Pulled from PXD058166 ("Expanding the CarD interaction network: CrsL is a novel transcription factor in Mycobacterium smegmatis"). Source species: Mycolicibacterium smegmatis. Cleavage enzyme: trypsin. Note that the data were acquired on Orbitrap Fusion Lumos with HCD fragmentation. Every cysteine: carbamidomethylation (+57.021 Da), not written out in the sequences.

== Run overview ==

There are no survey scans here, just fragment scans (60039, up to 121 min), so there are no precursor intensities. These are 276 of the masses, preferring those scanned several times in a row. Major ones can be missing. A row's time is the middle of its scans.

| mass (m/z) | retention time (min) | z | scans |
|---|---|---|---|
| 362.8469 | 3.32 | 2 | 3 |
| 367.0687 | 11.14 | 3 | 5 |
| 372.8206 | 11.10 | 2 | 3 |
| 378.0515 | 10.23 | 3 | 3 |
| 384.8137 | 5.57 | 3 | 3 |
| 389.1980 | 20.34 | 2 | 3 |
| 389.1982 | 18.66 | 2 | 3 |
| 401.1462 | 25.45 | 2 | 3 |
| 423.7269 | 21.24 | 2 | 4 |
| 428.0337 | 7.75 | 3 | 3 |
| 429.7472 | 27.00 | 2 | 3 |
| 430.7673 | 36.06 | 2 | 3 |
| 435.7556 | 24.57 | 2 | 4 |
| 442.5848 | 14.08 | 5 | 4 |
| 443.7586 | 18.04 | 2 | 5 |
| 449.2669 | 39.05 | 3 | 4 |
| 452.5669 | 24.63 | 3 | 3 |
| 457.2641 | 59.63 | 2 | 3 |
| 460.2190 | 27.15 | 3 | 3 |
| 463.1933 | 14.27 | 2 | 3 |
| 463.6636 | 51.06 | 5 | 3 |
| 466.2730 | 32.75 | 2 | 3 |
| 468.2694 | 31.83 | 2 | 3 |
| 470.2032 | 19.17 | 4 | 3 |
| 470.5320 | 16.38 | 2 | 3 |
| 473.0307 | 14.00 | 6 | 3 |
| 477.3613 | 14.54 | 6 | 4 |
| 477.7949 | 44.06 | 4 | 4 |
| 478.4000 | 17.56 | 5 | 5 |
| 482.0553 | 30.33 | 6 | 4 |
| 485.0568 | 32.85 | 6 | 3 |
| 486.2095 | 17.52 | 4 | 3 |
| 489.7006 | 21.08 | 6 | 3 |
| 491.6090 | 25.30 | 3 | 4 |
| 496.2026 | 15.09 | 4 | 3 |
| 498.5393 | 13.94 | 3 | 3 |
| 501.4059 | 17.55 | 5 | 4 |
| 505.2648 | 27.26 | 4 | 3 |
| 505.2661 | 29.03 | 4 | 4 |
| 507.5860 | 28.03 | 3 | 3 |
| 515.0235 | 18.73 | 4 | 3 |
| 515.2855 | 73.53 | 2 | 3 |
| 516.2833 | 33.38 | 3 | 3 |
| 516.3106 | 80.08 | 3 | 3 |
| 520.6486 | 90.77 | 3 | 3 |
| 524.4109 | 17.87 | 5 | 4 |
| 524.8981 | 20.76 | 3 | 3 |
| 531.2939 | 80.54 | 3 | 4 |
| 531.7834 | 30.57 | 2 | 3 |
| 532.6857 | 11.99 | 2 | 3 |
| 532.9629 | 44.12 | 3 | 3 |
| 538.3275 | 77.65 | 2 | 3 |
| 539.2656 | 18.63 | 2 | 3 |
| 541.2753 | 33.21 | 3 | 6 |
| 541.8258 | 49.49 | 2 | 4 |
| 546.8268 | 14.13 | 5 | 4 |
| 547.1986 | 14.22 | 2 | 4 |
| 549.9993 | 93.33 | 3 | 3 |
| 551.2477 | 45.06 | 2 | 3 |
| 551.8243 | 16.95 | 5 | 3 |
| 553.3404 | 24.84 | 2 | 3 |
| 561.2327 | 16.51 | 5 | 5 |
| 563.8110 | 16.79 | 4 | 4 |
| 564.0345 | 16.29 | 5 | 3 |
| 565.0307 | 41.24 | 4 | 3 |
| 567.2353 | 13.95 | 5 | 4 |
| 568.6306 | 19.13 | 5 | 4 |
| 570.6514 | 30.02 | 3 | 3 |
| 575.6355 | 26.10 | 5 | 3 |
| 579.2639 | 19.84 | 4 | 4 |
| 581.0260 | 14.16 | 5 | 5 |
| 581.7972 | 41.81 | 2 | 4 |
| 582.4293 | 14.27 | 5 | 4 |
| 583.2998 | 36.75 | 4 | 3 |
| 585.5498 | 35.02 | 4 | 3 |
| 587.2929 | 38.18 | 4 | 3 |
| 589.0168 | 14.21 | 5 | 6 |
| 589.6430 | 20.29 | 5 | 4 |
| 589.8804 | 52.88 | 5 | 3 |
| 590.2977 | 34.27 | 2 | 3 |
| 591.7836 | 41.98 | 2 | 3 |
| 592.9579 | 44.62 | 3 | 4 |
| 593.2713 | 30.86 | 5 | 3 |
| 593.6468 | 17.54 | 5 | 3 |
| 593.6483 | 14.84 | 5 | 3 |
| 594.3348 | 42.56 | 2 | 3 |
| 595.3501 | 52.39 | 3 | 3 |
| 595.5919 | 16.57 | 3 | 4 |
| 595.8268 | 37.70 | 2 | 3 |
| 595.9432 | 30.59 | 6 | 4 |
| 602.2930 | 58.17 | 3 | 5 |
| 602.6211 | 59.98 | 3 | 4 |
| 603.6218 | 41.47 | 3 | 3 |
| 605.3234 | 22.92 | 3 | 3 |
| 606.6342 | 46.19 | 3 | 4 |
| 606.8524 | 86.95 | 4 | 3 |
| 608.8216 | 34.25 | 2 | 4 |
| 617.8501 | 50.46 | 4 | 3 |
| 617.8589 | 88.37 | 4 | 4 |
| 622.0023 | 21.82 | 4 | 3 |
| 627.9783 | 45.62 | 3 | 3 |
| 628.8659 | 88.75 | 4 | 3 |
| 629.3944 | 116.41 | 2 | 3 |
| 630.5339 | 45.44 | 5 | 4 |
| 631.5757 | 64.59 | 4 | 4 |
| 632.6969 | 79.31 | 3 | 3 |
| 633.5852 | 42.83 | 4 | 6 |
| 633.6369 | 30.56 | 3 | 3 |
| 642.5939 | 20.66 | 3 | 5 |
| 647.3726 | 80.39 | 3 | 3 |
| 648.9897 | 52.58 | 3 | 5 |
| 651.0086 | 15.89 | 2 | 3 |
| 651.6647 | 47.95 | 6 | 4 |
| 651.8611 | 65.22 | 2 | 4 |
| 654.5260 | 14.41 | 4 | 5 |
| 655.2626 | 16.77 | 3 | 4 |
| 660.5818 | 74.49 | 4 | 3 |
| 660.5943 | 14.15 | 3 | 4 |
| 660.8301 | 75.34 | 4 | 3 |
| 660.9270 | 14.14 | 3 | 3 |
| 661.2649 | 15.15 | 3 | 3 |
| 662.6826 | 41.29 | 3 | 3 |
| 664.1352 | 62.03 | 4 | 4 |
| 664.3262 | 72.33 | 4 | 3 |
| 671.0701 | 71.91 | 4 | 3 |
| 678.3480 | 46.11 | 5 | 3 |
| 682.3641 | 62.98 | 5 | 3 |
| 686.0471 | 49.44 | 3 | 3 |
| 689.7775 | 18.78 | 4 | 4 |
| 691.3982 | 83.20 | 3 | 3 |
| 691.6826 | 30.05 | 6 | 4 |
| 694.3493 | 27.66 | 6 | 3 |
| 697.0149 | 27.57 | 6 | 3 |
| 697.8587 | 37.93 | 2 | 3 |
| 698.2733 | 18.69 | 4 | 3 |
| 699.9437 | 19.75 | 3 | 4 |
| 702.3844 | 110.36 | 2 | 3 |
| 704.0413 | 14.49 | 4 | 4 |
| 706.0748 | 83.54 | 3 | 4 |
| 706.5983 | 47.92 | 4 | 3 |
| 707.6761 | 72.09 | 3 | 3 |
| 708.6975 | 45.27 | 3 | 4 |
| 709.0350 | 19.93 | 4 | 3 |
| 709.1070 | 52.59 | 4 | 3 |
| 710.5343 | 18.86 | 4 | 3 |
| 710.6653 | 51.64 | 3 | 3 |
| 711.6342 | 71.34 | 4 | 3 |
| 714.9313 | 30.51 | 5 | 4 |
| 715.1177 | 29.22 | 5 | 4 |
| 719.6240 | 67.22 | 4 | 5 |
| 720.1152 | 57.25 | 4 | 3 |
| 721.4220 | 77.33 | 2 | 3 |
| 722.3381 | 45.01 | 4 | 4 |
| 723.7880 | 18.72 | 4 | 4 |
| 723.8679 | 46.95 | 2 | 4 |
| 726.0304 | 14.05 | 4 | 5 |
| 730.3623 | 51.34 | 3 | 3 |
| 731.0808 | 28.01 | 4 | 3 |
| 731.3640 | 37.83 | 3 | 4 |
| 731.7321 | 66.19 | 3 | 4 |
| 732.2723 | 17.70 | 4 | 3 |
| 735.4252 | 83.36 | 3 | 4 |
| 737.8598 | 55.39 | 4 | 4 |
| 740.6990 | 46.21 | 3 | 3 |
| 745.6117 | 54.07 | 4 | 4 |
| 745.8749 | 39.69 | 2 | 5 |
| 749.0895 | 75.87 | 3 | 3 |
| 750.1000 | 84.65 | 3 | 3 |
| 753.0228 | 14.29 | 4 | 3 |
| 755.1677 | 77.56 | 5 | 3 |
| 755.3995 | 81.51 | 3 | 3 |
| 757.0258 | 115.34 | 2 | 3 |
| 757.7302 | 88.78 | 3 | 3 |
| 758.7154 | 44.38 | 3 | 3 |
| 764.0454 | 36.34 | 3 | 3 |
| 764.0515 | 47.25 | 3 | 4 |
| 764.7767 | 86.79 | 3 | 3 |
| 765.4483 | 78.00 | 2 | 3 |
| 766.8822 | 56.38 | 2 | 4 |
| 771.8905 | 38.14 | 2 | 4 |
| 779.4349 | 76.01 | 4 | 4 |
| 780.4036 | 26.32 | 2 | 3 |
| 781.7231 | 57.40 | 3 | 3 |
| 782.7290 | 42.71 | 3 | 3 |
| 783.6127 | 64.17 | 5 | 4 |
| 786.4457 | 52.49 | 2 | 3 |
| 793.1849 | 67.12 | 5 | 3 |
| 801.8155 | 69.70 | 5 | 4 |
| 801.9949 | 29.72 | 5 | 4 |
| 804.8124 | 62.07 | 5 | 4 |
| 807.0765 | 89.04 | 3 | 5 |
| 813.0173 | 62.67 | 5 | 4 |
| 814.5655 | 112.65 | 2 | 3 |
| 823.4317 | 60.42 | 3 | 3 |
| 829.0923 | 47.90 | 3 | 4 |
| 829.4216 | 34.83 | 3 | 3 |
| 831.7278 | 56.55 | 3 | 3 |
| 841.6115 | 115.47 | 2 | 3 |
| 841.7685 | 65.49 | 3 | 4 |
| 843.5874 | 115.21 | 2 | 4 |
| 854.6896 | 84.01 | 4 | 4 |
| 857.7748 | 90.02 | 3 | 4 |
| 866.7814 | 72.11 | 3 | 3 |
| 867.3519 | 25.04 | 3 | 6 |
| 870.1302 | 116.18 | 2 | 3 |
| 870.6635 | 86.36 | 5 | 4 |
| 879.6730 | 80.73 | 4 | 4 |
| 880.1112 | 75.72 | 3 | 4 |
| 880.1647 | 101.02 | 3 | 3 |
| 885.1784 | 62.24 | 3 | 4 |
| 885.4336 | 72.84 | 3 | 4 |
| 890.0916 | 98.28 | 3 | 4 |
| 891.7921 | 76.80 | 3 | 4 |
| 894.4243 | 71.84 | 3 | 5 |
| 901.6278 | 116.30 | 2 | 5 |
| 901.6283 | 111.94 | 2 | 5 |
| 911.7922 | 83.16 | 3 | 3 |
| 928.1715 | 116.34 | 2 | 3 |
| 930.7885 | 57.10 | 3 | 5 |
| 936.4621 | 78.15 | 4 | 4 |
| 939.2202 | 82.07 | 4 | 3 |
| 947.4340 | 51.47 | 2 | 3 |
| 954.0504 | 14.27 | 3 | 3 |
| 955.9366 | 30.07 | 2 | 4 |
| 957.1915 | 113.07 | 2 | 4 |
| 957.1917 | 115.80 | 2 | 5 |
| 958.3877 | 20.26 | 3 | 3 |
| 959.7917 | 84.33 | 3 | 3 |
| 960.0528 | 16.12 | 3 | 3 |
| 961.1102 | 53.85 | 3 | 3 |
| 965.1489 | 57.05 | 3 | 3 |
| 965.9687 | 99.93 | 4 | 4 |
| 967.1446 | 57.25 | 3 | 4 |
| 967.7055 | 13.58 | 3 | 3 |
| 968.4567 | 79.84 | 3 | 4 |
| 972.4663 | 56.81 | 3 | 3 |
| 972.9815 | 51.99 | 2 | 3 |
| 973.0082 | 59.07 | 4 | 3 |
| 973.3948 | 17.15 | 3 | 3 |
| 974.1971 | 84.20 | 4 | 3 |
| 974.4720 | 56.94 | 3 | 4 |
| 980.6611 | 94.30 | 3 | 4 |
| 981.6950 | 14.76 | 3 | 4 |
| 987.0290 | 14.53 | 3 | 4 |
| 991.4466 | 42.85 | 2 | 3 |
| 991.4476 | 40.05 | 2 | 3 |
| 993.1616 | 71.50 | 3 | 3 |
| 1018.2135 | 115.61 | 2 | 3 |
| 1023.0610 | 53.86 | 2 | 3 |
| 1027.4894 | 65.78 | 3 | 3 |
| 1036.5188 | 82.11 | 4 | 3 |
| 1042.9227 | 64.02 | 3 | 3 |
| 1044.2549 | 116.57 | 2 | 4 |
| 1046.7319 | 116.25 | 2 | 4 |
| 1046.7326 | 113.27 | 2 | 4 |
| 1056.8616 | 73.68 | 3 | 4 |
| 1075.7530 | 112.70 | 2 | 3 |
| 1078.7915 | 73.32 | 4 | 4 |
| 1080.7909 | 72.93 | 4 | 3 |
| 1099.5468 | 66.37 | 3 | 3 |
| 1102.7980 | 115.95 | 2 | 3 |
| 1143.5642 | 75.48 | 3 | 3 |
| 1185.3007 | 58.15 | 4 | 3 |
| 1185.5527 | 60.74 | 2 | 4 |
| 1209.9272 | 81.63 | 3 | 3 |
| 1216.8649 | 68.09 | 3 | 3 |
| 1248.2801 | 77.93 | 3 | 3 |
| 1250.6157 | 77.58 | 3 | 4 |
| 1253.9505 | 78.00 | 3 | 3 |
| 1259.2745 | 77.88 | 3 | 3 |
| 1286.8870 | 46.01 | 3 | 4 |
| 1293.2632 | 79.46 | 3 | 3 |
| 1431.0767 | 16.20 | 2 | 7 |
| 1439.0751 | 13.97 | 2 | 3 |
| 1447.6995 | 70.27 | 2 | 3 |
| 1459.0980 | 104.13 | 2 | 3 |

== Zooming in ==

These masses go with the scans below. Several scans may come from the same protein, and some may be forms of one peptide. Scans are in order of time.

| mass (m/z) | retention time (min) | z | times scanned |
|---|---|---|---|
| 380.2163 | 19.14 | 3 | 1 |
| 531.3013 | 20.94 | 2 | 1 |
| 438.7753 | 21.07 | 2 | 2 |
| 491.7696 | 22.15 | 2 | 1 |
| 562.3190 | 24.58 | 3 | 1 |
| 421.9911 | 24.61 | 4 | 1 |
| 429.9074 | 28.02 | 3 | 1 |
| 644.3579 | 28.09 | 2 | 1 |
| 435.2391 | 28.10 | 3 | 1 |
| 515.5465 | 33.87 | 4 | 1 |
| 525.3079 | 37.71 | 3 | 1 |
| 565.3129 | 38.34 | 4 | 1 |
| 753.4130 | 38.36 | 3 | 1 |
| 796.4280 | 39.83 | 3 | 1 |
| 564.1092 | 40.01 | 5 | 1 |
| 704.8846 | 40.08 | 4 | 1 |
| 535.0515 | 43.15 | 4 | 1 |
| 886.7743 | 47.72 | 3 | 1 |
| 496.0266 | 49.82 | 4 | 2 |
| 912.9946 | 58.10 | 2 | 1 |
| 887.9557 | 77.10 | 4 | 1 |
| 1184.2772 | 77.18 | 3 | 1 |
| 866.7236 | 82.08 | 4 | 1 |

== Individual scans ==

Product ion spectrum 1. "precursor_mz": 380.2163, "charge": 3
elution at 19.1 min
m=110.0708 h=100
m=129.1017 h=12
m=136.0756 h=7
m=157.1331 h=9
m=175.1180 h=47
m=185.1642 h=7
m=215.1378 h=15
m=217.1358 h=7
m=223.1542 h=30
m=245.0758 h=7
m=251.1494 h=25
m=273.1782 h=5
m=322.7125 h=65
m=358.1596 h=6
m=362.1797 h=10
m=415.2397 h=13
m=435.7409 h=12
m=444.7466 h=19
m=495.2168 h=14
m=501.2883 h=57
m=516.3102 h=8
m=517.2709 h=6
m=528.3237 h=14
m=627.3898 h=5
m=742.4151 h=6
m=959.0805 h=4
Fragment ions: 175.1180 [y1 +R], 273.1782 [y4++ +LTR], 322.7125 [y5++ +V], 444.7466 [y7++ +ED], 501.2883 [y8++ +L], 251.1494 [b2 +HL], 495.2168 [b4 +ED], 415.2397 [y3-NH3], 528.3237 [y4-NH3], 627.3898 [y5-NH3], 742.4151 [y6-NH3], 435.7409 [y7-H2O++], 362.1797 [b3-H2O], 223.1542 [a2], 215.1378 [internal-LT], 245.0758 [internal-ED], 358.1596 [internal-LED], 110.0708 [imm. H]
Best candidate: HLEDVLTRR
Est. probability: 0.99
From: Glycerol-3-phosphate dehydrogenase (MSMEG_6761, A0R730)

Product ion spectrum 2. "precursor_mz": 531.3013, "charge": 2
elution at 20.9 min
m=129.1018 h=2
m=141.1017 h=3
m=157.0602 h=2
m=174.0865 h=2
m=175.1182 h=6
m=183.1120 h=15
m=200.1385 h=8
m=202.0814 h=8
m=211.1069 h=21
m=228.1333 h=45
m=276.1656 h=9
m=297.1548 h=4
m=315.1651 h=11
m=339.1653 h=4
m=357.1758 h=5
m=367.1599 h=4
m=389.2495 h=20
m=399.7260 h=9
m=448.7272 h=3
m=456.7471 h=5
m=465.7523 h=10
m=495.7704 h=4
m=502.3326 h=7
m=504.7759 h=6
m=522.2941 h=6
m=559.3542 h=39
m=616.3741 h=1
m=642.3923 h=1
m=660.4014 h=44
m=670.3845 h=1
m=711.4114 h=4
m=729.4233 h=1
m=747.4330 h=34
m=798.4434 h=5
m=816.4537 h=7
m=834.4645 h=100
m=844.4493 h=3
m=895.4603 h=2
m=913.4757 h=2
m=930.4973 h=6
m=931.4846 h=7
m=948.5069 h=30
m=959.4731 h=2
Fragment ions: 175.1182 [y1 +R], 276.1656 [y2 +T], 389.2495 [y3 +I], 502.3326 [y4 +I], 559.3542 [y5 +G], 660.4014 [y6 +T], 747.4330 [y7 +S], 834.4645 [y8 +S], 948.5069 [y9 +N], 228.1333 [b2 +IN], 315.1651 [b3 +S], 642.3923 [y6-H2O], 729.4233 [y7-H2O], 816.4537 [y8-H2O], 930.4973 [y9-H2O], 931.4846 [y9-NH3], 465.7523 [y9-H2O++], 211.1069 [b2-NH3], 297.1548 [b3-H2O], 200.1385 [a2], 522.2941 [p-H2O++], 174.0865 [internal-NS-CO], 202.0814 [internal-NS]
Best candidate: INSSTGIITR
Est. probability: 0.99
From: Glycerol-3-phosphate dehydrogenase (MSMEG_6761, A0R730)

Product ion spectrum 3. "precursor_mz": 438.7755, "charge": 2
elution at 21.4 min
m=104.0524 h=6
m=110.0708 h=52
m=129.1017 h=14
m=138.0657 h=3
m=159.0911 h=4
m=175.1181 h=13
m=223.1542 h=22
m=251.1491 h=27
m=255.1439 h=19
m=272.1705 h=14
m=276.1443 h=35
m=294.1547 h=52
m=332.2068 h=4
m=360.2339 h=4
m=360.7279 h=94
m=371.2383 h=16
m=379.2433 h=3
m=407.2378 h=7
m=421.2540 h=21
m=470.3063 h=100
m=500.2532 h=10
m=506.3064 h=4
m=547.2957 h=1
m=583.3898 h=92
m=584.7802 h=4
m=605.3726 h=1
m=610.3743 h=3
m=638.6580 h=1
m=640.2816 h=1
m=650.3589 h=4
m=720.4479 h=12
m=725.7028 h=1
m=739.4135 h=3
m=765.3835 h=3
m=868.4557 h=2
Fragment ions: 175.1181 [y1 +R], 272.1705 [y2 +P], 371.2383 [y3 +V], 470.3063 [y4 +V], 583.3898 [y5 +I], 720.4479 [y6 +H], 360.7279 [y6++], 294.1547 [b3 +GVH], 407.2378 [b4 +I], 506.3064 [b5 +V], 605.3726 [b6 +V], 255.1439 [y2-NH3], 276.1443 [b3-H2O], 129.1017 [a2], 379.2433 [a4], 223.1542 [internal-HI-CO], 251.1491 [internal-HI], 110.0708 [imm. H]
Best candidate: GVHIVVPR
Est. probability: 0.50
Next best: GVHLVVPR - 0.50
From: Glycerol-3-phosphate dehydrogenase (MSMEG_6761, A0R730)
Probable second peptide in the scan: MWMEEHIGKR, 3+, precursor 439.55. Ions: 360.2339 [y3], 610.3743 [y5], 739.4135 [y6], 868.4557 [y7]

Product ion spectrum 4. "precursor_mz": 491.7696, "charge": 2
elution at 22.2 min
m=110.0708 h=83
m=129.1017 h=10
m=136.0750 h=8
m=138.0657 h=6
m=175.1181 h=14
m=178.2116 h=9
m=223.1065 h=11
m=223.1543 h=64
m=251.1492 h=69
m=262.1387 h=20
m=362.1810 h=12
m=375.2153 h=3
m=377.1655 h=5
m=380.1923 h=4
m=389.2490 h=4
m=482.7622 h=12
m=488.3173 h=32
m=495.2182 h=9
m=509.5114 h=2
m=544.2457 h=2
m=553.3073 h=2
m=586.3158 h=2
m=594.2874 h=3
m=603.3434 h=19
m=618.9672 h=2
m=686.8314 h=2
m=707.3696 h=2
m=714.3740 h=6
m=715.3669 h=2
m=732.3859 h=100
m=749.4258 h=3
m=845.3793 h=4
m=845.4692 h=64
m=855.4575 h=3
Against scan 1, the neutral mass is about 156.10 Da lighter. The peaks in common include scan 1's b2, b4 and y1.
Fragment ions: 175.1181 [y1 +R], 389.2490 [y3 +LT], 488.3173 [y4 +V], 603.3434 [y5 +D], 732.3859 [y6 +E], 845.4692 [y7 +L], 251.1492 [b2 +HL], 380.1923 [b3 +E], 495.2182 [b4 +D], 594.2874 [b5 +V], 707.3696 [b6 +L], 586.3158 [y5-NH3], 714.3740 [y6-H2O], 362.1810 [b3-H2O], 223.1543 [a2], 482.7622 [p-H2O++], 110.0708 [imm. H]
Best candidate: HLEDVLTR
Est. probability: 0.99
From: Glycerol-3-phosphate dehydrogenase (MSMEG_6761, A0R730)

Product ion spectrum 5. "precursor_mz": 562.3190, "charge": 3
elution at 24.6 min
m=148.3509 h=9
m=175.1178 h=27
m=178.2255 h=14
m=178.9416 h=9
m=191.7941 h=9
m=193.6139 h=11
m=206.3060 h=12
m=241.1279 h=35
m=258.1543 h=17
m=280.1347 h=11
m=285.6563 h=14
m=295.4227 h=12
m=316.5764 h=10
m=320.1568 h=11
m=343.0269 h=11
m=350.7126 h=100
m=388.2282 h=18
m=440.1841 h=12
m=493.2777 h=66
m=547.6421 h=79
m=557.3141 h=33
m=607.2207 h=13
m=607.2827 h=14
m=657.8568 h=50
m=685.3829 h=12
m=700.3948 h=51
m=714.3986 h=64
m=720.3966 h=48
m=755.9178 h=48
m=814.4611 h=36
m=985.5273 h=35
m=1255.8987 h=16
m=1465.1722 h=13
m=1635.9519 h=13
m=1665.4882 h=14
Fragment ions: 175.1178 [y1 +R], 388.2282 [y4 +AAA], 350.7126 [y7++ +RGV], 657.8568 [y13++], 714.3986 [y14++ +I], 258.1543 [b2 +TR], 700.3948 [b6], 985.5273 [b9 +VAD], 720.3966 [b14++], 755.9178 [b15++ +A], 241.1279 [b2-NH3]
Best candidate: TRISIEVADRGVAAAR
Est. probability: 0.90
From: Glycerol-3-phosphate dehydrogenase (MSMEG_6761, A0R730)

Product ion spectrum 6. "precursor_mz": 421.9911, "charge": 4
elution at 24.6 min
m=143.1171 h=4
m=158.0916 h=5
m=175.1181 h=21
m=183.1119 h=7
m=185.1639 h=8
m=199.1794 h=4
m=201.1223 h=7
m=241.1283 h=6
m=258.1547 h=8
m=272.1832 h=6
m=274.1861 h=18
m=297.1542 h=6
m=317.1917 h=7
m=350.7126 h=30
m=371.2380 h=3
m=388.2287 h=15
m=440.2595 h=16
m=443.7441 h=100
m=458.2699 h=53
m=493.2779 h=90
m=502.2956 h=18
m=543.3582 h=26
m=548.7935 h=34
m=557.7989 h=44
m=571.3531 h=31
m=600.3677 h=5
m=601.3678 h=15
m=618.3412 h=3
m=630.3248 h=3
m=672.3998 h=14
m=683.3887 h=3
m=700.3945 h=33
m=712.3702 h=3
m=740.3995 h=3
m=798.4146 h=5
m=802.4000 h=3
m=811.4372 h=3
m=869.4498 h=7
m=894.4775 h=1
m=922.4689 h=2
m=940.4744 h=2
Same neutral mass as scan 5, at another charge and at about the same time. Shared peaks include that scan's b2, b6, y1, y4 and y7++.
Fragment ions: 175.1181 [y1 +R], 317.1917 [y3 +AA], 388.2287 [y4 +A], 350.7126 [y7++ +RGV], 443.7441 [y9++ +AD], 493.2779 [y10++ +V], 557.7989 [y11++ +E], 258.1547 [b2 +TR], 371.2380 [b3 +I], 458.2699 [b4 +S], 571.3531 [b5 +I], 700.3945 [b6 +E], 158.0916 [y1-NH3], 683.3887 [y7-NH3], 798.4146 [y8-NH3], 869.4498 [y9-NH3], 548.7935 [y11-H2O++], 241.1283 [b2-NH3], 440.2595 [b4-H2O], 543.3582 [a5], 672.3998 [a6], 183.1119 [internal-IS-H2O], 201.1223 [internal-IS]
Best candidate: TRISIEVADRGVAAAR
Est. probability: 0.99
From: Glycerol-3-phosphate dehydrogenase (MSMEG_6761, A0R730)

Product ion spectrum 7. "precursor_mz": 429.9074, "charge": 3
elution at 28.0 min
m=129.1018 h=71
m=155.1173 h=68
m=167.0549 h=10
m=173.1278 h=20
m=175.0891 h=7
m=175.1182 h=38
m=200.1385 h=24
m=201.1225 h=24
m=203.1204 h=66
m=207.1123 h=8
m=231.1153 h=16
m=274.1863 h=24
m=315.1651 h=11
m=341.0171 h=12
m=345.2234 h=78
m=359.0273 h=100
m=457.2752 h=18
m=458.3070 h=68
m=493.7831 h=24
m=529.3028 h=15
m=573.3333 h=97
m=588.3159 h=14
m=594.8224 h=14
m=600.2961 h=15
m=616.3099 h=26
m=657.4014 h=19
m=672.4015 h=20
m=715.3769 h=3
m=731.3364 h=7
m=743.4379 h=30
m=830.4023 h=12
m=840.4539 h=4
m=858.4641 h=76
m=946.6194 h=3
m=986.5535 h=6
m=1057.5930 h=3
Fragment ions: 175.1182 [y1 +R], 274.1863 [y2 +V], 345.2234 [y3 +A], 458.3070 [y4 +L], 573.3333 [y5 +D], 672.4015 [y6 +V], 743.4379 [y7 +A], 858.4641 [y8 +D], 986.5535 [y9 +K], 493.7831 [y9++], 1057.5930 [y10 +A], 529.3028 [y10++], 594.8224 [y11++ +M], 231.1153 [b2 +VM], 616.3099 [b6], 715.3769 [b7 +V], 830.4023 [b8 +D], 840.4539 [y8-H2O], 207.1123 [b4-NH3++], 203.1204 [a2], 588.3159 [a6], 200.1385 [internal-AK], 315.1651 [internal-AKD]
Best candidate: VMAKDAVDLAVR
Est. probability: 0.99
From: Glycerol-3-phosphate dehydrogenase (MSMEG_6761, A0R730)

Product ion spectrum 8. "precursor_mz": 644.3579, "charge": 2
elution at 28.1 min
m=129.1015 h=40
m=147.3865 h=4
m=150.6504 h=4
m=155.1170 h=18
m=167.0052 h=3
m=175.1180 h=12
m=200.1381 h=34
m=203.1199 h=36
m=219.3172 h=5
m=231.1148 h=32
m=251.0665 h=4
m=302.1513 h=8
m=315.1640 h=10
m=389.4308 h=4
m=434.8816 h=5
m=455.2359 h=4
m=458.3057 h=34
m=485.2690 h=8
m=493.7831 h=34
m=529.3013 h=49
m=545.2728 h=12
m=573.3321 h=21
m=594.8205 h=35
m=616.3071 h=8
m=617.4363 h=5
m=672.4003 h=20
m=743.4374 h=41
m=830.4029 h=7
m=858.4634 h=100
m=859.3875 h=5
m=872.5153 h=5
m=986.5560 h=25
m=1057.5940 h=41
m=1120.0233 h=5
Same neutral mass as scan 7, in a different charge state and at about the same time. Shared peaks include scan 7's y6, y7, y8, y9, y9++, y10, y10++ and y11++.
Fragment ions: 175.1180 [y1 +R], 458.3057 [y4 +LAV], 573.3321 [y5 +D], 672.4003 [y6 +V], 743.4374 [y7 +A], 858.4634 [y8 +D], 986.5560 [y9 +K], 493.7831 [y9++], 1057.5940 [y10 +A], 529.3013 [y10++], 594.8205 [y11++ +M], 231.1148 [b2 +VM], 302.1513 [b3 +A], 545.2728 [b5 +KD], 616.3071 [b6 +A], 830.4029 [b8 +VD], 485.2690 [y9-NH3++], 203.1199 [a2], 200.1381 [internal-AK], 315.1640 [internal-AKD]
Best candidate: VMAKDAVDLAVR
Est. probability: 0.99
From: Glycerol-3-phosphate dehydrogenase (MSMEG_6761, A0R730)

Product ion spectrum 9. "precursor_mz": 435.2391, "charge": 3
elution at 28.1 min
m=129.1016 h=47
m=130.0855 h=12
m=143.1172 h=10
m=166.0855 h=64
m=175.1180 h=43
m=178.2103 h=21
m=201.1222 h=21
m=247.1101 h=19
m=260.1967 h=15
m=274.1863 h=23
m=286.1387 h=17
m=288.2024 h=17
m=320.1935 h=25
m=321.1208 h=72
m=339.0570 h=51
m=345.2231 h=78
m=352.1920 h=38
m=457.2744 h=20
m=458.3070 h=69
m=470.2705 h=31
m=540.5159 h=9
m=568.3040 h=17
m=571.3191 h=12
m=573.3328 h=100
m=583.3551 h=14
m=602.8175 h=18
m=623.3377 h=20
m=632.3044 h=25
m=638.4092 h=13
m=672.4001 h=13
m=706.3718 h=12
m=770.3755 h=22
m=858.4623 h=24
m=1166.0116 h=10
Compared with scan 8, the neutral mass is about 15.99 Da heavier. Shared peaks include scan 8's y1, y4, y5, y6 and y8. Moved by the same mass, divided by the ion's charge: that scan's b2 to 247.1101, b6 to 632.3044, y11++ to 602.8175.
Fragment ions: 175.1180 [y1 +R], 274.1863 [y2 +V], 345.2231 [y3 +A], 458.3070 [y4 +L], 573.3328 [y5 +D], 672.4001 [y6 +V], 858.4623 [y8 +DA], 602.8175 [y11++ +M[+15.9949]AK], 247.1101 [b2 +VM[+15.9949]], 632.3044 [b6], 568.3040 [b6-CH4SO], 286.1387 [internal-DAV]
Best candidate: VM[+15.9949]AKDAVDLAVR
Est. probability: 0.99
From: Glycerol-3-phosphate dehydrogenase (MSMEG_6761, A0R730)

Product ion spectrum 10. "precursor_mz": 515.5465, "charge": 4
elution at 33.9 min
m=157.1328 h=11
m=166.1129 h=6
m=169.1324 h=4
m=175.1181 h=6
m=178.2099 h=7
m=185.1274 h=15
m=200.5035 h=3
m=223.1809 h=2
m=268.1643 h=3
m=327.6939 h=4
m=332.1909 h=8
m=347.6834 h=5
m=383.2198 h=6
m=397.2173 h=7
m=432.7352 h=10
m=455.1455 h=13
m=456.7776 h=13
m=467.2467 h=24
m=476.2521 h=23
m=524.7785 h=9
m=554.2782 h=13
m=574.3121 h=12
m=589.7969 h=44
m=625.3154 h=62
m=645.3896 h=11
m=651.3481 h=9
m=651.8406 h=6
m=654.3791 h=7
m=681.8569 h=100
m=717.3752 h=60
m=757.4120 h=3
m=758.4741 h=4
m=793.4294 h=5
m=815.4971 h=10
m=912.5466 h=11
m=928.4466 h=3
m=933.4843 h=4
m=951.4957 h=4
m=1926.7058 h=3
Fragment ions: 332.1909 [y4], 645.3896 [y7 +TVI], 758.4741 [y8 +L], 815.4971 [y9 +G], 912.5466 [y10 +P], 456.7776 [y10++], 347.6834 [b6++], 793.4294 [b7 +V], 397.2173 [b7++], 432.7352 [b8++ +A], 951.4957 [b9 +S], 476.2521 [b9++], 524.7785 [b10++ +P], 574.3121 [b11++ +V], 651.3481 [b13++ +PG], 933.4843 [b9-H2O], 467.2467 [b9-H2O++], 268.1643 [internal-PGL]
Best candidate: LSREHAVASPVPGLTVIAGGK
Est. probability: 0.99
From: Glycerol-3-phosphate dehydrogenase (MSMEG_6761, A0R730)

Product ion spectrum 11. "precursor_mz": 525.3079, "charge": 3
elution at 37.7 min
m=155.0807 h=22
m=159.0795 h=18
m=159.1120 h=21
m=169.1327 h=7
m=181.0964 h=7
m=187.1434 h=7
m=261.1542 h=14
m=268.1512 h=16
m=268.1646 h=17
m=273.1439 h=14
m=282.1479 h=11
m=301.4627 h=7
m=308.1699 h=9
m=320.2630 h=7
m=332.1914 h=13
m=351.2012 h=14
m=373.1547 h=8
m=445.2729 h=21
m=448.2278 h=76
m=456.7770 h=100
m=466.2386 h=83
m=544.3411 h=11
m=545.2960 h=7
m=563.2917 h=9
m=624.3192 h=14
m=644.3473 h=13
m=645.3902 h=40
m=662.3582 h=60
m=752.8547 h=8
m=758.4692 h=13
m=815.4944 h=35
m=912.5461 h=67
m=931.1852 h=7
Compared with scan 10, the neutral mass is about 485.26 Da lighter. Shared peaks include scan 10's y4, y7, y8, y9, y10 and y10++. Shifted by that mass, divided by the ion's charge: that scan's b7 to 308.1699 (b3 here), b9 to 466.2386 (b5 here), b10++ to 282.1479 (b6++ here).
Fragment ions: 261.1542 [y3 +GGK], 332.1914 [y4 +A], 445.2729 [y5 +I], 544.3411 [y6 +V], 645.3902 [y7 +T], 758.4692 [y8 +L], 815.4944 [y9 +G], 912.5461 [y10 +P], 456.7770 [y10++], 308.1699 [b3 +HAV], 466.2386 [b5 +AS], 563.2917 [b6 +P], 282.1479 [b6++], 662.3582 [b7 +V], 448.2278 [b5-H2O], 273.1439 [b6-H2O++], 644.3473 [b7-H2O], 155.0807 [internal-PG], 268.1646 [internal-PGL], 351.2012 [internal-PVPG]
Best candidate: HAVASPVPGLTVIAGGK
Est. probability: 0.99
From: Glycerol-3-phosphate dehydrogenase (MSMEG_6761, A0R730)

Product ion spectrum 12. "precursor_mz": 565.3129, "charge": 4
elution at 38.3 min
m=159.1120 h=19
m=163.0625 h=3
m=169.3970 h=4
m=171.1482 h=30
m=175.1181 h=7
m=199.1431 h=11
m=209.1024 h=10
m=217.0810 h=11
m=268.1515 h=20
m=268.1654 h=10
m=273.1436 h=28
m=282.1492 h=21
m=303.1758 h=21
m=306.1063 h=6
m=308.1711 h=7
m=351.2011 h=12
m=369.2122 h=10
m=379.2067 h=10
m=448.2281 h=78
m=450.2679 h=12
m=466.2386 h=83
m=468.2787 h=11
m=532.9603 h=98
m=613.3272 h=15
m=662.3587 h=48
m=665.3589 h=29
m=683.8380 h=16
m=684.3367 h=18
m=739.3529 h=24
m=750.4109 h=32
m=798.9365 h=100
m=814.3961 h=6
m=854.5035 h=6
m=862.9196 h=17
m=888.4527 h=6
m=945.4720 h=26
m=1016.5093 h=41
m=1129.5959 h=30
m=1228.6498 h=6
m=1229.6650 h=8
Against scan 11, this peptide measures about 684.32 Da heavier. Recurring here: scan 11's b3, b5, b6++ and b7. Shifted by that mass, divided by the ion's charge: scan 11's y3 to 945.4720 (y8 here), y4 to 1016.5093 (y9 here), y5 to 1129.5959 (y10 here), y10++ to 798.9365 (y15++ here).
Fragment ions: 175.1181 [y1 +R], 888.4527 [y7], 945.4720 [y8 +G], 1016.5093 [y9 +A], 1129.5959 [y10 +I], 665.3589 [y12++ +TV], 750.4109 [y14++ +GL], 798.9365 [y15++ +P], 532.9603 [y15+++], 209.1024 [b2 +HA], 308.1711 [b3 +V], 379.2067 [b4 +A], 466.2386 [b5 +S], 282.1492 [b6++ +P], 662.3587 [b7 +V], 448.2281 [b5-H2O], 273.1436 [b6-H2O++], 268.1654 [internal-PGL], 351.2011 [internal-PVPG], 369.2122 [internal-PGLT], 468.2787 [internal-PGLTV]
Best candidate: HAVASPVPGLTVIAGGKYTTYR
Est. probability: 0.99
From: Glycerol-3-phosphate dehydrogenase (MSMEG_6761, A0R730)

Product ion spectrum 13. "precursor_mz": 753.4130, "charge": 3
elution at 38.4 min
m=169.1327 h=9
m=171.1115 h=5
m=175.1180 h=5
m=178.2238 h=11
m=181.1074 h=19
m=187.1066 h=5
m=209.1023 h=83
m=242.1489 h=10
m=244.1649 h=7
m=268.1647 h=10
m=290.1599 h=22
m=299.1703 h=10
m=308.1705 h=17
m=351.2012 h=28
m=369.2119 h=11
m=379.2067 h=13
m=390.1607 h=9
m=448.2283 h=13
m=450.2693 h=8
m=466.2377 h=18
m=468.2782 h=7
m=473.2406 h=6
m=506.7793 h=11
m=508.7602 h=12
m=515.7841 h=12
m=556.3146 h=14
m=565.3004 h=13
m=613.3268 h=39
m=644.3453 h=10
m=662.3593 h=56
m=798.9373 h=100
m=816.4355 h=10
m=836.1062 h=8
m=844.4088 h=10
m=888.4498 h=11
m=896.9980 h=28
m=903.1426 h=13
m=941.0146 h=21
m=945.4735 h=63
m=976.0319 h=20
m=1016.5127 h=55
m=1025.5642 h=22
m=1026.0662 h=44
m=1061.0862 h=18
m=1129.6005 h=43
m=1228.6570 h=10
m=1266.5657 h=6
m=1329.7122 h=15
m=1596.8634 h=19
The same neutral mass as scan 12, at another charge and at about the same time. The peaks in common include that scan's b5, b7, y1, y7, y8, y9, y10 and y15++.
Fragment ions: 175.1180 [y1 +R], 888.4498 [y7], 945.4735 [y8 +G], 473.2406 [y8++], 1016.5127 [y9 +A], 508.7602 [y9++], 1129.6005 [y10 +I], 565.3004 [y10++], 1228.6570 [y11 +V], 1329.7122 [y12 +T], 1596.8634 [y15 +PGL], 798.9373 [y15++], 896.9980 [y17++ +PV], 976.0319 [y19++ +AS], 1025.5642 [y20++ +V], 1061.0862 [y21++ +A], 209.1023 [b2 +HA], 308.1705 [b3 +V], 379.2067 [b4 +A], 466.2377 [b5 +S], 662.3593 [b7 +PV], 816.4355 [b9 +PG], 515.7841 [b11++ +LT], 290.1599 [b3-H2O], 448.2283 [b5-H2O], 644.3453 [b7-H2O], 506.7793 [b11-H2O++], 556.3146 [b12-H2O++], 181.1074 [a2], 171.1115 [internal-AV], 242.1489 [internal-AVA], 268.1647 [internal-PGL], 299.1703 [internal-IAGG], 351.2012 [internal-PVPG], 369.2119 [internal-PGLT], 468.2782 [internal-PGLTV], 1026.0662 [y20++ isotope]
Best candidate: HAVASPVPGLTVIAGGKYTTYR
Est. probability: 0.99
From: Glycerol-3-phosphate dehydrogenase (MSMEG_6761, A0R730)

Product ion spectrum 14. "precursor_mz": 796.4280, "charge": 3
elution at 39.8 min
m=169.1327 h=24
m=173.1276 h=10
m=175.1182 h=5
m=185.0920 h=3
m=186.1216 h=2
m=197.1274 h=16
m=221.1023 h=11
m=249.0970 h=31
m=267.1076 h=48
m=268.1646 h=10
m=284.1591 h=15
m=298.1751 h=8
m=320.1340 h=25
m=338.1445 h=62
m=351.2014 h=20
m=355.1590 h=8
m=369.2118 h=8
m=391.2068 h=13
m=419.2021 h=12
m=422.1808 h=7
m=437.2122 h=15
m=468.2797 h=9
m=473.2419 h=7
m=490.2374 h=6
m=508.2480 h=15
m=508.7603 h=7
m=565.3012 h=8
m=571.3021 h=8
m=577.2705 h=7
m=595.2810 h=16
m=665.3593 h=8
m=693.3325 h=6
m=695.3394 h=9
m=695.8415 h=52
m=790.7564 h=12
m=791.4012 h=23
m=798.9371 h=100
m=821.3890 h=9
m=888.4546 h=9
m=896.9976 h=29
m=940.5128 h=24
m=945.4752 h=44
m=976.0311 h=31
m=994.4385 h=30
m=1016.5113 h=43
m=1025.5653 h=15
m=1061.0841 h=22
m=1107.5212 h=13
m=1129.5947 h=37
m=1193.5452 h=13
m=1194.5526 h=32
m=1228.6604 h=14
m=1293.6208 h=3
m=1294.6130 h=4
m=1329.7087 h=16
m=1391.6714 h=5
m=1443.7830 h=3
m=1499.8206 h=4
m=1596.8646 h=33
Against scan 12, this peptide measures about 129.04 Da heavier. Recurring here: scan 12's y1, y9, y10, y12++ and y15++. Shifted by that mass: that scan's b2 to 338.1445 (b3 here), b3 to 437.2122 (b4 here), b4 to 508.2480 (b5 here), b5 to 595.2810 (b6 here), b7 to 791.4012 (b8 here).
Fragment ions: 175.1182 [y1 +R], 1016.5113 [y9], 508.7603 [y9++], 1129.5947 [y10 +I], 565.3012 [y10++], 1228.6604 [y11 +V], 1329.7087 [y12 +T], 665.3593 [y12++], 1596.8646 [y15 +PGL], 798.9371 [y15++], 896.9976 [y17++ +PV], 940.5128 [y18++ +S], 976.0311 [y19++ +A], 1061.0841 [y21++ +AV], 267.1076 [b2 +EH], 338.1445 [b3 +A], 437.2122 [b4 +V], 508.2480 [b5 +A], 595.2810 [b6 +S], 791.4012 [b8 +PV], 888.4546 [b9 +P], 945.4752 [b10 +G], 473.2419 [b10++], 1499.8206 [b16], 249.0970 [b2-H2O], 320.1340 [b3-H2O], 419.2021 [b4-H2O], 490.2374 [b5-H2O], 577.2705 [b6-H2O], 571.3021 [b12-H2O++], 790.7564 [p-NH3+++], 169.1327 [internal-PV-CO], 185.0920 [internal-SP], 186.1216 [internal-GK], 197.1274 [internal-PV], 268.1646 [internal-PGL], 284.1591 [internal-SPV], 351.2014 [internal-PVPG], 369.2118 [internal-PGLT], 468.2797 [internal-PGLTV]
Best candidate: EHAVASPVPGLTVIAGGKYTTYR
Est. probability: 0.99
From: Glycerol-3-phosphate dehydrogenase (MSMEG_6761, A0R730)

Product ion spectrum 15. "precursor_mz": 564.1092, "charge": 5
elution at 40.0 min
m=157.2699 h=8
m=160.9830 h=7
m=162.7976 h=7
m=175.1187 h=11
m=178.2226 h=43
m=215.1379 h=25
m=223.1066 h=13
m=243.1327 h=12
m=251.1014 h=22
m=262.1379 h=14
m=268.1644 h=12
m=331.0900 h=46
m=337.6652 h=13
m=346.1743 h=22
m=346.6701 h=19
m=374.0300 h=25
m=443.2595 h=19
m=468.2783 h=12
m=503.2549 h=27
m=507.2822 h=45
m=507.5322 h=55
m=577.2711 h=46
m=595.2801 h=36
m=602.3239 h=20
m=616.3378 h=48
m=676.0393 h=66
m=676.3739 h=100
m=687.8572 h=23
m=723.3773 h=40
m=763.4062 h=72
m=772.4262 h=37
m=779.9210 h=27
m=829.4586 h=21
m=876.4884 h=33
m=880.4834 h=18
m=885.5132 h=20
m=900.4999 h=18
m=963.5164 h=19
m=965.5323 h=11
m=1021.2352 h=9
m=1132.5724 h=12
Compared with scan 14, the neutral mass is about 429.25 Da heavier. Shared peaks include scan 14's b6. Shifted by that mass, divided by the ion's charge: scan 14's y9++ to 723.3773 (y13++ here), y10++ to 779.9210 (y14++ here).
Fragment ions: 1132.5724 [y9], 687.8572 [y12++ +GGK], 723.3773 [y13++ +A], 779.9210 [y14++ +I], 829.4586 [y15++ +V], 676.0393 [y19+++], 595.2801 [b6], 346.6701 [b7++ +P], 577.2711 [b6-H2O], 337.6652 [b7-H2O++], 268.1644 [internal-PGL], 468.2783 [internal-PGLTV], 676.3739 [y19+++ isotope]
Best candidate: EHAVASPVPGLTVIAGGKYTTYRVMAK
Est. probability: 0.90
From: Glycerol-3-phosphate dehydrogenase (MSMEG_6761, A0R730)

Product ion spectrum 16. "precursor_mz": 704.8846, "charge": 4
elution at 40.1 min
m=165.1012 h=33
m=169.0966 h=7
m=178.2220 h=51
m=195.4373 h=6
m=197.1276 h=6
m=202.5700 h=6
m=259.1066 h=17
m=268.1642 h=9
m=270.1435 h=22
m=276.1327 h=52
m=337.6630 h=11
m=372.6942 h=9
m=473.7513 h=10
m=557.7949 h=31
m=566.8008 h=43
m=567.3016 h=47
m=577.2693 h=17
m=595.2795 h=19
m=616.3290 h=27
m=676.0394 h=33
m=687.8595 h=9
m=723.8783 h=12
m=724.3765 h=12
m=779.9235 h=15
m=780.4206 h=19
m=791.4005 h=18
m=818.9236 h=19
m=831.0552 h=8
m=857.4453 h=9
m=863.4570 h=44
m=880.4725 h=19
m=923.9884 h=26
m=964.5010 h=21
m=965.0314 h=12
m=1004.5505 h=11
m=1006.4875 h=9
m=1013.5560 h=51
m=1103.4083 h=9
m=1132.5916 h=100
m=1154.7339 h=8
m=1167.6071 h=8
The same neutral mass as scan 15, in a different charge state and at about the same time. Shared peaks include that scan's b6, y12++, y14++ and y19+++.
Fragment ions: 687.8595 [y12++], 779.9235 [y14++ +IA], 965.0314 [y18++], 1013.5560 [y19++ +P], 676.0394 [y19+++], 595.2795 [b6], 791.4005 [b8 +PV], 1004.5505 [y19-H2O++], 577.2693 [b6-H2O], 337.6630 [b7-H2O++], 197.1276 [internal-PV], 268.1642 [internal-PGL], 780.4206 [y14++ isotope]
Best candidate: EHAVASPVPGLTVIAGGKYTTYRVMAK
Est. probability: 0.60
From: Glycerol-3-phosphate dehydrogenase (MSMEG_6761, A0R730), if the peptide is right

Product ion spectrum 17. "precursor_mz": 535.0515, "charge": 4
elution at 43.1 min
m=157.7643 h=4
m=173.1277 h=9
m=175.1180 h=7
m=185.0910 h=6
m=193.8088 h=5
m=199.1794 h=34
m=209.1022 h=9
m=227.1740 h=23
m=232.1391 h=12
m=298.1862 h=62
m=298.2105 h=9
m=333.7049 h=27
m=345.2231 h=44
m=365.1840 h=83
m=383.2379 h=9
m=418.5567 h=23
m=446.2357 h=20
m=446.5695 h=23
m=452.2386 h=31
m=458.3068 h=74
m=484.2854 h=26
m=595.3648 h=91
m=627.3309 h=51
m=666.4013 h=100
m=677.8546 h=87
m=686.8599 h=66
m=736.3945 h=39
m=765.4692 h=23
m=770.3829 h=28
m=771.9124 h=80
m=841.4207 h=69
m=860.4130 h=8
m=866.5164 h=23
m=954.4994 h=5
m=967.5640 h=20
Fragment ions: 175.1180 [y1 +R], 232.1391 [y2 +G], 345.2231 [y3 +L], 458.3068 [y4 +L], 595.3648 [y5 +H], 298.1862 [y5++], 666.4013 [y6 +A], 333.7049 [y6++], 765.4692 [y7 +V], 383.2379 [y7++], 866.5164 [y8 +T], 967.5640 [y9 +T], 484.2854 [y9++], 365.1840 [b6++], 686.8599 [b13++], 736.3945 [b14++ +V], 771.9124 [b15++ +A], 627.3309 [b12-H2O++], 677.8546 [b13-H2O++], 199.1794 [internal-LL-CO], 209.1022 [internal-AH], 227.1740 [internal-LL]
Best candidate: RRTAEDTGLAVTTVAHLLGR
Est. probability: 0.99
From: Glycerol-3-phosphate dehydrogenase (MSMEG_6761, A0R730)

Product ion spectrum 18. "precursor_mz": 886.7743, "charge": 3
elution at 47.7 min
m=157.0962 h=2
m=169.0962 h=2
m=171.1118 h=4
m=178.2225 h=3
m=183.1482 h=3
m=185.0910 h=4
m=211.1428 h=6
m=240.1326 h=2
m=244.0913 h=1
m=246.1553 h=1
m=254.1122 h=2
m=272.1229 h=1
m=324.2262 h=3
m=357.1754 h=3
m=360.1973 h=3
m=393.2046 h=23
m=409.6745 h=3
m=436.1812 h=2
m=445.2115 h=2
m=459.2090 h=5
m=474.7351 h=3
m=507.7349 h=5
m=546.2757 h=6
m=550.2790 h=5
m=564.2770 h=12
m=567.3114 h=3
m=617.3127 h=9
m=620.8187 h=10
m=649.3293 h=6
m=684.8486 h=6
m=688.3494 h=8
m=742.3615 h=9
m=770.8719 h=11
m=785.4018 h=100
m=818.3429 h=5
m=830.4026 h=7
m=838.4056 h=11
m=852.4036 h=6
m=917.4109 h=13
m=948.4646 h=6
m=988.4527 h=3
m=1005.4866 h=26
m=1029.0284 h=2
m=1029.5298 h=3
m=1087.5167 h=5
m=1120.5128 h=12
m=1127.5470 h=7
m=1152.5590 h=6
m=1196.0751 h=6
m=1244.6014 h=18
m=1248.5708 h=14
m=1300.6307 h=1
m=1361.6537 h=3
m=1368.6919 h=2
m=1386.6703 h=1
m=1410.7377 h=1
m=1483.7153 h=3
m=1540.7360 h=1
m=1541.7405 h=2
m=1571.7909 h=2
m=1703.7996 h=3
Fragment ions: 246.1553 [y2 +AR], 360.1973 [y3 +N], 546.2757 [y4 +W], 617.3127 [y5 +A], 688.3494 [y6 +A], 785.4018 [y7 +P], 393.2046 [y7++], 948.4646 [y8 +Y], 474.7351 [y8++], 1005.4866 [y9 +G], 1120.5128 [y10 +D], 1248.5708 [y12 +GA], 1361.6537 [y13 +L], 1571.7909 [y15 +PL], 1029.0284 [y19++], 1152.5590 [y21++ +SC], 1196.0751 [y22++ +S], 1244.6014 [y23++ +P], 171.1118 [b2 +AV], 988.4527 [b9], 1087.5167 [b10 +V], 649.3293 [b12++ +PL], 1410.7377 [b13 +L], 157.0962 [internal-PS-CO], 169.0962 [internal-PA], 183.1482 [internal-PL-CO], 185.0910 [internal-PS], 211.1428 [internal-PL], 240.1326 [internal-PAA], 244.0913 [internal-GAD], 254.1122 [internal-PSS-H2O], 272.1229 [internal-PSS], 324.2262 [internal-PLL], 357.1754 [internal-LGAD], 567.3114 [internal-PLLGAD], 1029.5298 [y19++ isotope]
Best candidate: AVPSSCTERVPLLGADGYPAAWNAR
Est. probability: 0.99
From: Glycerol-3-phosphate dehydrogenase (MSMEG_6761, A0R730)

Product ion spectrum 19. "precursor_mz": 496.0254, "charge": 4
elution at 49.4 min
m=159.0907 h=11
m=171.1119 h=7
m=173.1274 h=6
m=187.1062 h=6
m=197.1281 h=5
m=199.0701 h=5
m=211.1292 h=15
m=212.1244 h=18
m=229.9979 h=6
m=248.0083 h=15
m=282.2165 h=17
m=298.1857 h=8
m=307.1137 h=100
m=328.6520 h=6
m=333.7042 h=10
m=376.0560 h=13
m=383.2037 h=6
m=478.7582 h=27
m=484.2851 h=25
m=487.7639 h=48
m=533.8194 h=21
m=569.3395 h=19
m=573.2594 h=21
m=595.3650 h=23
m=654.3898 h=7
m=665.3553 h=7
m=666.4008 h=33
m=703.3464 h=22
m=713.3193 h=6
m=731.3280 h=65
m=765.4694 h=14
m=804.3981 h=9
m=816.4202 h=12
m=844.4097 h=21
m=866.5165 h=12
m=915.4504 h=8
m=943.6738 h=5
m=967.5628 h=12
Relative to scan 17, this peptide measures about 156.10 Da lighter. Recurring here: that scan's y5, y5++, y6, y6++, y7, y8, y9 and y9++.
Fragment ions: 595.3650 [y5], 298.1857 [y5++], 666.4008 [y6 +A], 333.7042 [y6++], 765.4694 [y7 +V], 866.5165 [y8 +T], 967.5628 [y9 +T], 484.2851 [y9++], 533.8194 [y10++ +V], 569.3395 [y11++ +A], 654.3898 [y13++ +GL], 573.2594 [b5], 731.3280 [b7 +TG], 844.4097 [b8 +L], 915.4504 [b9 +A], 328.6520 [b6-H2O++], 713.3193 [b7-H2O], 816.4202 [a8], 171.1119 [internal-GL]
Best candidate: RTAEDTGLAVTTVAHLLGR
Est. probability: 0.99
From: Glycerol-3-phosphate dehydrogenase (MSMEG_6761, A0R730)

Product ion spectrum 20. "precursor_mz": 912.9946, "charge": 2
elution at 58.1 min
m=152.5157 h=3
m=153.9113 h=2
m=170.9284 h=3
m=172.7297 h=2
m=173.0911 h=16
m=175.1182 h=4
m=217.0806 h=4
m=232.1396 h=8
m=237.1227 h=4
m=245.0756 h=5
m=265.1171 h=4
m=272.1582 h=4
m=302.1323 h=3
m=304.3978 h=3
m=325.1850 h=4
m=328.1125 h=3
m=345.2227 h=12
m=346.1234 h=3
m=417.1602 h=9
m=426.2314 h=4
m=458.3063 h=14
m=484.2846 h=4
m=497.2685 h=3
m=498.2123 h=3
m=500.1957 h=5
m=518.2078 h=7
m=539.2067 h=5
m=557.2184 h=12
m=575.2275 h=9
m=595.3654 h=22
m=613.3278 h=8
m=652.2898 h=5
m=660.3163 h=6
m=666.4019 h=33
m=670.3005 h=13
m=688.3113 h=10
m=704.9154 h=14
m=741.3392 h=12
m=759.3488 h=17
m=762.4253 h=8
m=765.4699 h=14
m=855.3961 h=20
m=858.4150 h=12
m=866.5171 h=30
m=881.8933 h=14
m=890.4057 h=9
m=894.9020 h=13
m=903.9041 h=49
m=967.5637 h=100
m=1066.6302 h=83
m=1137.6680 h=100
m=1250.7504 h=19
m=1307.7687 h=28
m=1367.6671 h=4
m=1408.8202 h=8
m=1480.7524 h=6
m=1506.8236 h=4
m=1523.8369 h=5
Compared with scan 19, this peptide measures about 156.10 Da lighter. The peaks in common include that scan's y5, y6, y7, y8, y9 and y9++. Shifted by that mass: that scan's b5 to 417.1602 (b4 here), b7 to 575.2275 (b6 here), b8 to 688.3113 (b7 here), b9 to 759.3488 (b8 here).
Fragment ions: 175.1182 [y1 +R], 232.1396 [y2 +G], 345.2227 [y3 +L], 458.3063 [y4 +L], 595.3654 [y5 +H], 666.4019 [y6 +A], 765.4699 [y7 +V], 866.5171 [y8 +T], 967.5637 [y9 +T], 484.2846 [y9++], 1066.6302 [y10 +V], 1137.6680 [y11 +A], 1250.7504 [y12 +L], 1307.7687 [y13 +G], 1408.8202 [y14 +T], 704.9154 [y14++], 1523.8369 [y15 +D], 762.4253 [y15++], 173.0911 [b2 +TA], 302.1323 [b3 +E], 417.1602 [b4 +D], 518.2078 [b5 +T], 575.2275 [b6 +G], 688.3113 [b7 +L], 759.3488 [b8 +A], 858.4150 [b9 +V], 1367.6671 [b14], 1480.7524 [b15 +L], 1506.8236 [y15-NH3], 500.1957 [b5-H2O], 557.2184 [b6-H2O], 670.3005 [b7-H2O], 741.3392 [b8-H2O], 660.3163 [a7], 217.0806 [internal-DT], 245.0756 [internal-ED], 272.1582 [internal-TGL], 328.1125 [internal-EDT-H2O], 346.1234 [internal-EDT]
Best candidate: TAEDTGLAVTTVAHLLGR
Est. probability: 0.99
From: Glycerol-3-phosphate dehydrogenase (MSMEG_6761, A0R730)

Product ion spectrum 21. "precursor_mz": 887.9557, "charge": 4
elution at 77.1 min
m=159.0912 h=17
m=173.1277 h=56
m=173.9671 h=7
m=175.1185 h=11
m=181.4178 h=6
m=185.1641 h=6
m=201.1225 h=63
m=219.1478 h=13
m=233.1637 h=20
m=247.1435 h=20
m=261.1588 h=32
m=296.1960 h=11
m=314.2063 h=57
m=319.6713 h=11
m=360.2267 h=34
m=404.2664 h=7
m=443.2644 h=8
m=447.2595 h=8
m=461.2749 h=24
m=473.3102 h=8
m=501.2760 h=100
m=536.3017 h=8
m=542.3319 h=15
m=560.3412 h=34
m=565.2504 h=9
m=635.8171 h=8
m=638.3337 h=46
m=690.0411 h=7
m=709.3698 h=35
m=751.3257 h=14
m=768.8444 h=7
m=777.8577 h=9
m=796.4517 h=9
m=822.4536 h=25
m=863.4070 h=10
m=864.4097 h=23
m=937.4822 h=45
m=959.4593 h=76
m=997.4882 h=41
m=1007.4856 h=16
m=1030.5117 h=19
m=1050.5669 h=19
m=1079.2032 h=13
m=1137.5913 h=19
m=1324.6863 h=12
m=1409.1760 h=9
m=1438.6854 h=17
Fragment ions: 175.1185 [y1 +R], 501.2760 [y5], 638.3337 [y6 +H], 319.6713 [y6++], 709.3698 [y7 +A], 822.4536 [y8 +L], 937.4822 [y9 +D], 1050.5669 [y10 +L], 1137.5913 [y11 +S], 959.4593 [y26+++], 1079.2032 [y29+++ +FVI], 201.1225 [b2 +SL], 314.2063 [b3 +L], 461.2749 [b4 +F], 560.3412 [b5 +V], 296.1960 [b3-H2O], 443.2644 [b4-H2O], 542.3319 [b5-H2O], 173.1277 [a2], 219.1478 [internal-FV-CO], 233.1637 [internal-LF-CO], 247.1435 [internal-FV], 261.1588 [internal-LF], 360.2267 [internal-LFV], 473.3102 [internal-LLFV], 565.2504 [internal-PWGSH], 751.3257 [internal-PWGSHW], 159.0912 [imm. W]
Best candidate: SLLFVIPWGSHWIVGTTDTDWSLDLAHPAASR
Est. probability: 0.90
From: Glycerol-3-phosphate dehydrogenase (MSMEG_6761, A0R730)

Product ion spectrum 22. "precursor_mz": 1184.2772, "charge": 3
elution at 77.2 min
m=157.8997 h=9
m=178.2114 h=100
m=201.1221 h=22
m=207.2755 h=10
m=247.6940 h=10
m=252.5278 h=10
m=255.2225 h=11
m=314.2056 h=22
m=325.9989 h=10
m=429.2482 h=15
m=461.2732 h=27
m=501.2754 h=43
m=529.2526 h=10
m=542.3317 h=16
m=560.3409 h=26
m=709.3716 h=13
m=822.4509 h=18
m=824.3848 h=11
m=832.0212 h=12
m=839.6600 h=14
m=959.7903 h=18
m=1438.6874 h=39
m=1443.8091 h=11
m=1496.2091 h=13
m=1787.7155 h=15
Fragment ions: 501.2754 [y5], 709.3716 [y7 +AH], 822.4509 [y8 +L], 1438.6874 [y13], 201.1221 [b2 +SL], 314.2056 [b3 +L], 461.2732 [b4 +F], 560.3409 [b5 +V], 542.3317 [b5-H2O]
Best candidate: SLLFVIPWGSHWIVGTTDTDWSLDLAHPAASR as its M+2 isotope
Est. probability: 0.90
From: Glycerol-3-phosphate dehydrogenase (MSMEG_6761, A0R730)

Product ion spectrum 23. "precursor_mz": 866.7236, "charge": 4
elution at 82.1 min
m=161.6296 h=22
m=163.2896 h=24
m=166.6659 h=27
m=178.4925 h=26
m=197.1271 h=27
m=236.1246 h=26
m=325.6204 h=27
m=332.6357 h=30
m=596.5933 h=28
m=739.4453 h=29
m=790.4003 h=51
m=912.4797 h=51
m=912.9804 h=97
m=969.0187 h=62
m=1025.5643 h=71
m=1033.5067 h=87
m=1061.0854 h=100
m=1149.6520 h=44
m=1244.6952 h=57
Fragment ions: 790.4003 [y7], 1033.5067 [y9 +GW], 912.4797 [b18++], 969.0187 [b19++ +L], 1025.5643 [b20++ +I], 1061.0854 [b21++ +A], 197.1271 [internal-PV], 912.9804 [b18++ isotope]
Best candidate: ISIEVADRGVAAAREVADLIAPVLGWSQTDIAR as its M+1 isotope
Est. probability: 0.60
From: Glycerol-3-phosphate dehydrogenase (MSMEG_6761, A0R730), if the peptide is right

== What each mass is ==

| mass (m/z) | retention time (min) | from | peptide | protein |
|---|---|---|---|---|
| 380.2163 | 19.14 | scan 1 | HLEDVLTRR | Glycerol-3-phosphate dehydrogenase (A0R730) |
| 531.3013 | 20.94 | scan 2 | INSSTGIITR | Glycerol-3-phosphate dehydrogenase (A0R730) |
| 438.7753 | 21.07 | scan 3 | GVHIVVPR (I or L uncertain) | Glycerol-3-phosphate dehydrogenase (A0R730) |
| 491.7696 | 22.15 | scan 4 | HLEDVLTR | Glycerol-3-phosphate dehydrogenase (A0R730) |
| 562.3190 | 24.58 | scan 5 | TRISIEVADRGVAAAR | Glycerol-3-phosphate dehydrogenase (A0R730) |
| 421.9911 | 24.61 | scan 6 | TRISIEVADRGVAAAR | Glycerol-3-phosphate dehydrogenase (A0R730) |
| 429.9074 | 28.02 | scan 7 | VMAKDAVDLAVR | Glycerol-3-phosphate dehydrogenase (A0R730) |
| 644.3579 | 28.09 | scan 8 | VMAKDAVDLAVR | Glycerol-3-phosphate dehydrogenase (A0R730) |
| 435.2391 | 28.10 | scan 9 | VM[+15.9949]AKDAVDLAVR | Glycerol-3-phosphate dehydrogenase (A0R730) |
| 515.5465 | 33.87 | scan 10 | LSREHAVASPVPGLTVIAGGK | Glycerol-3-phosphate dehydrogenase (A0R730) |
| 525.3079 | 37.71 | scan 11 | HAVASPVPGLTVIAGGK | Glycerol-3-phosphate dehydrogenase (A0R730) |
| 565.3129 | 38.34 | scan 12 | HAVASPVPGLTVIAGGKYTTYR | Glycerol-3-phosphate dehydrogenase (A0R730) |
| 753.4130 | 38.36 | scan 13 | HAVASPVPGLTVIAGGKYTTYR | Glycerol-3-phosphate dehydrogenase (A0R730) |
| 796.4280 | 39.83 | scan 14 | EHAVASPVPGLTVIAGGKYTTYR | Glycerol-3-phosphate dehydrogenase (A0R730) |
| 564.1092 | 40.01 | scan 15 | EHAVASPVPGLTVIAGGKYTTYRVMAK | Glycerol-3-phosphate dehydrogenase (A0R730) |
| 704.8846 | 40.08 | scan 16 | EHAVASPVPGLTVIAGGKYTTYRVMAK (uncertain) | Glycerol-3-phosphate dehydrogenase (A0R730), if the peptide is right |
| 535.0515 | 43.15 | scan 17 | RRTAEDTGLAVTTVAHLLGR | Glycerol-3-phosphate dehydrogenase (A0R730) |
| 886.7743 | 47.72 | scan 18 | AVPSSCTERVPLLGADGYPAAWNAR | Glycerol-3-phosphate dehydrogenase (A0R730) |
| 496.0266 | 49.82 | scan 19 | RTAEDTGLAVTTVAHLLGR | Glycerol-3-phosphate dehydrogenase (A0R730) |
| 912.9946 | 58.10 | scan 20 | TAEDTGLAVTTVAHLLGR | Glycerol-3-phosphate dehydrogenase (A0R730) |
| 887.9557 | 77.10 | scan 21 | SLLFVIPWGSHWIVGTTDTDWSLDLAHPAASR | Glycerol-3-phosphate dehydrogenase (A0R730) |
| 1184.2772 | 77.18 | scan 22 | SLLFVIPWGSHWIVGTTDTDWSLDLAHPAASR as its M+2 isotope | Glycerol-3-phosphate dehydrogenase (A0R730) |
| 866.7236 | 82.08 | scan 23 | ISIEVADRGVAAAREVADLIAPVLGWSQTDIAR as its M+1 isotope (uncertain) | Glycerol-3-phosphate dehydrogenase (A0R730), if the peptide is right |

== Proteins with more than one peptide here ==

- Scans 1, 2, 3, 4, 5, 6, 7, 8, 9, 10, 11, 12, 13, 14, 15, 17, 18, 19, 20, 21 and 22: 16 peptides of Glycerol-3-phosphate dehydrogenase (MSMEG_6761, A0R730). These scans cover residues 257-264, 267-276, 280-311, 355-392, 397-441 and 485-509 of its 568 residues. Scans 16 and 23 may belong here too.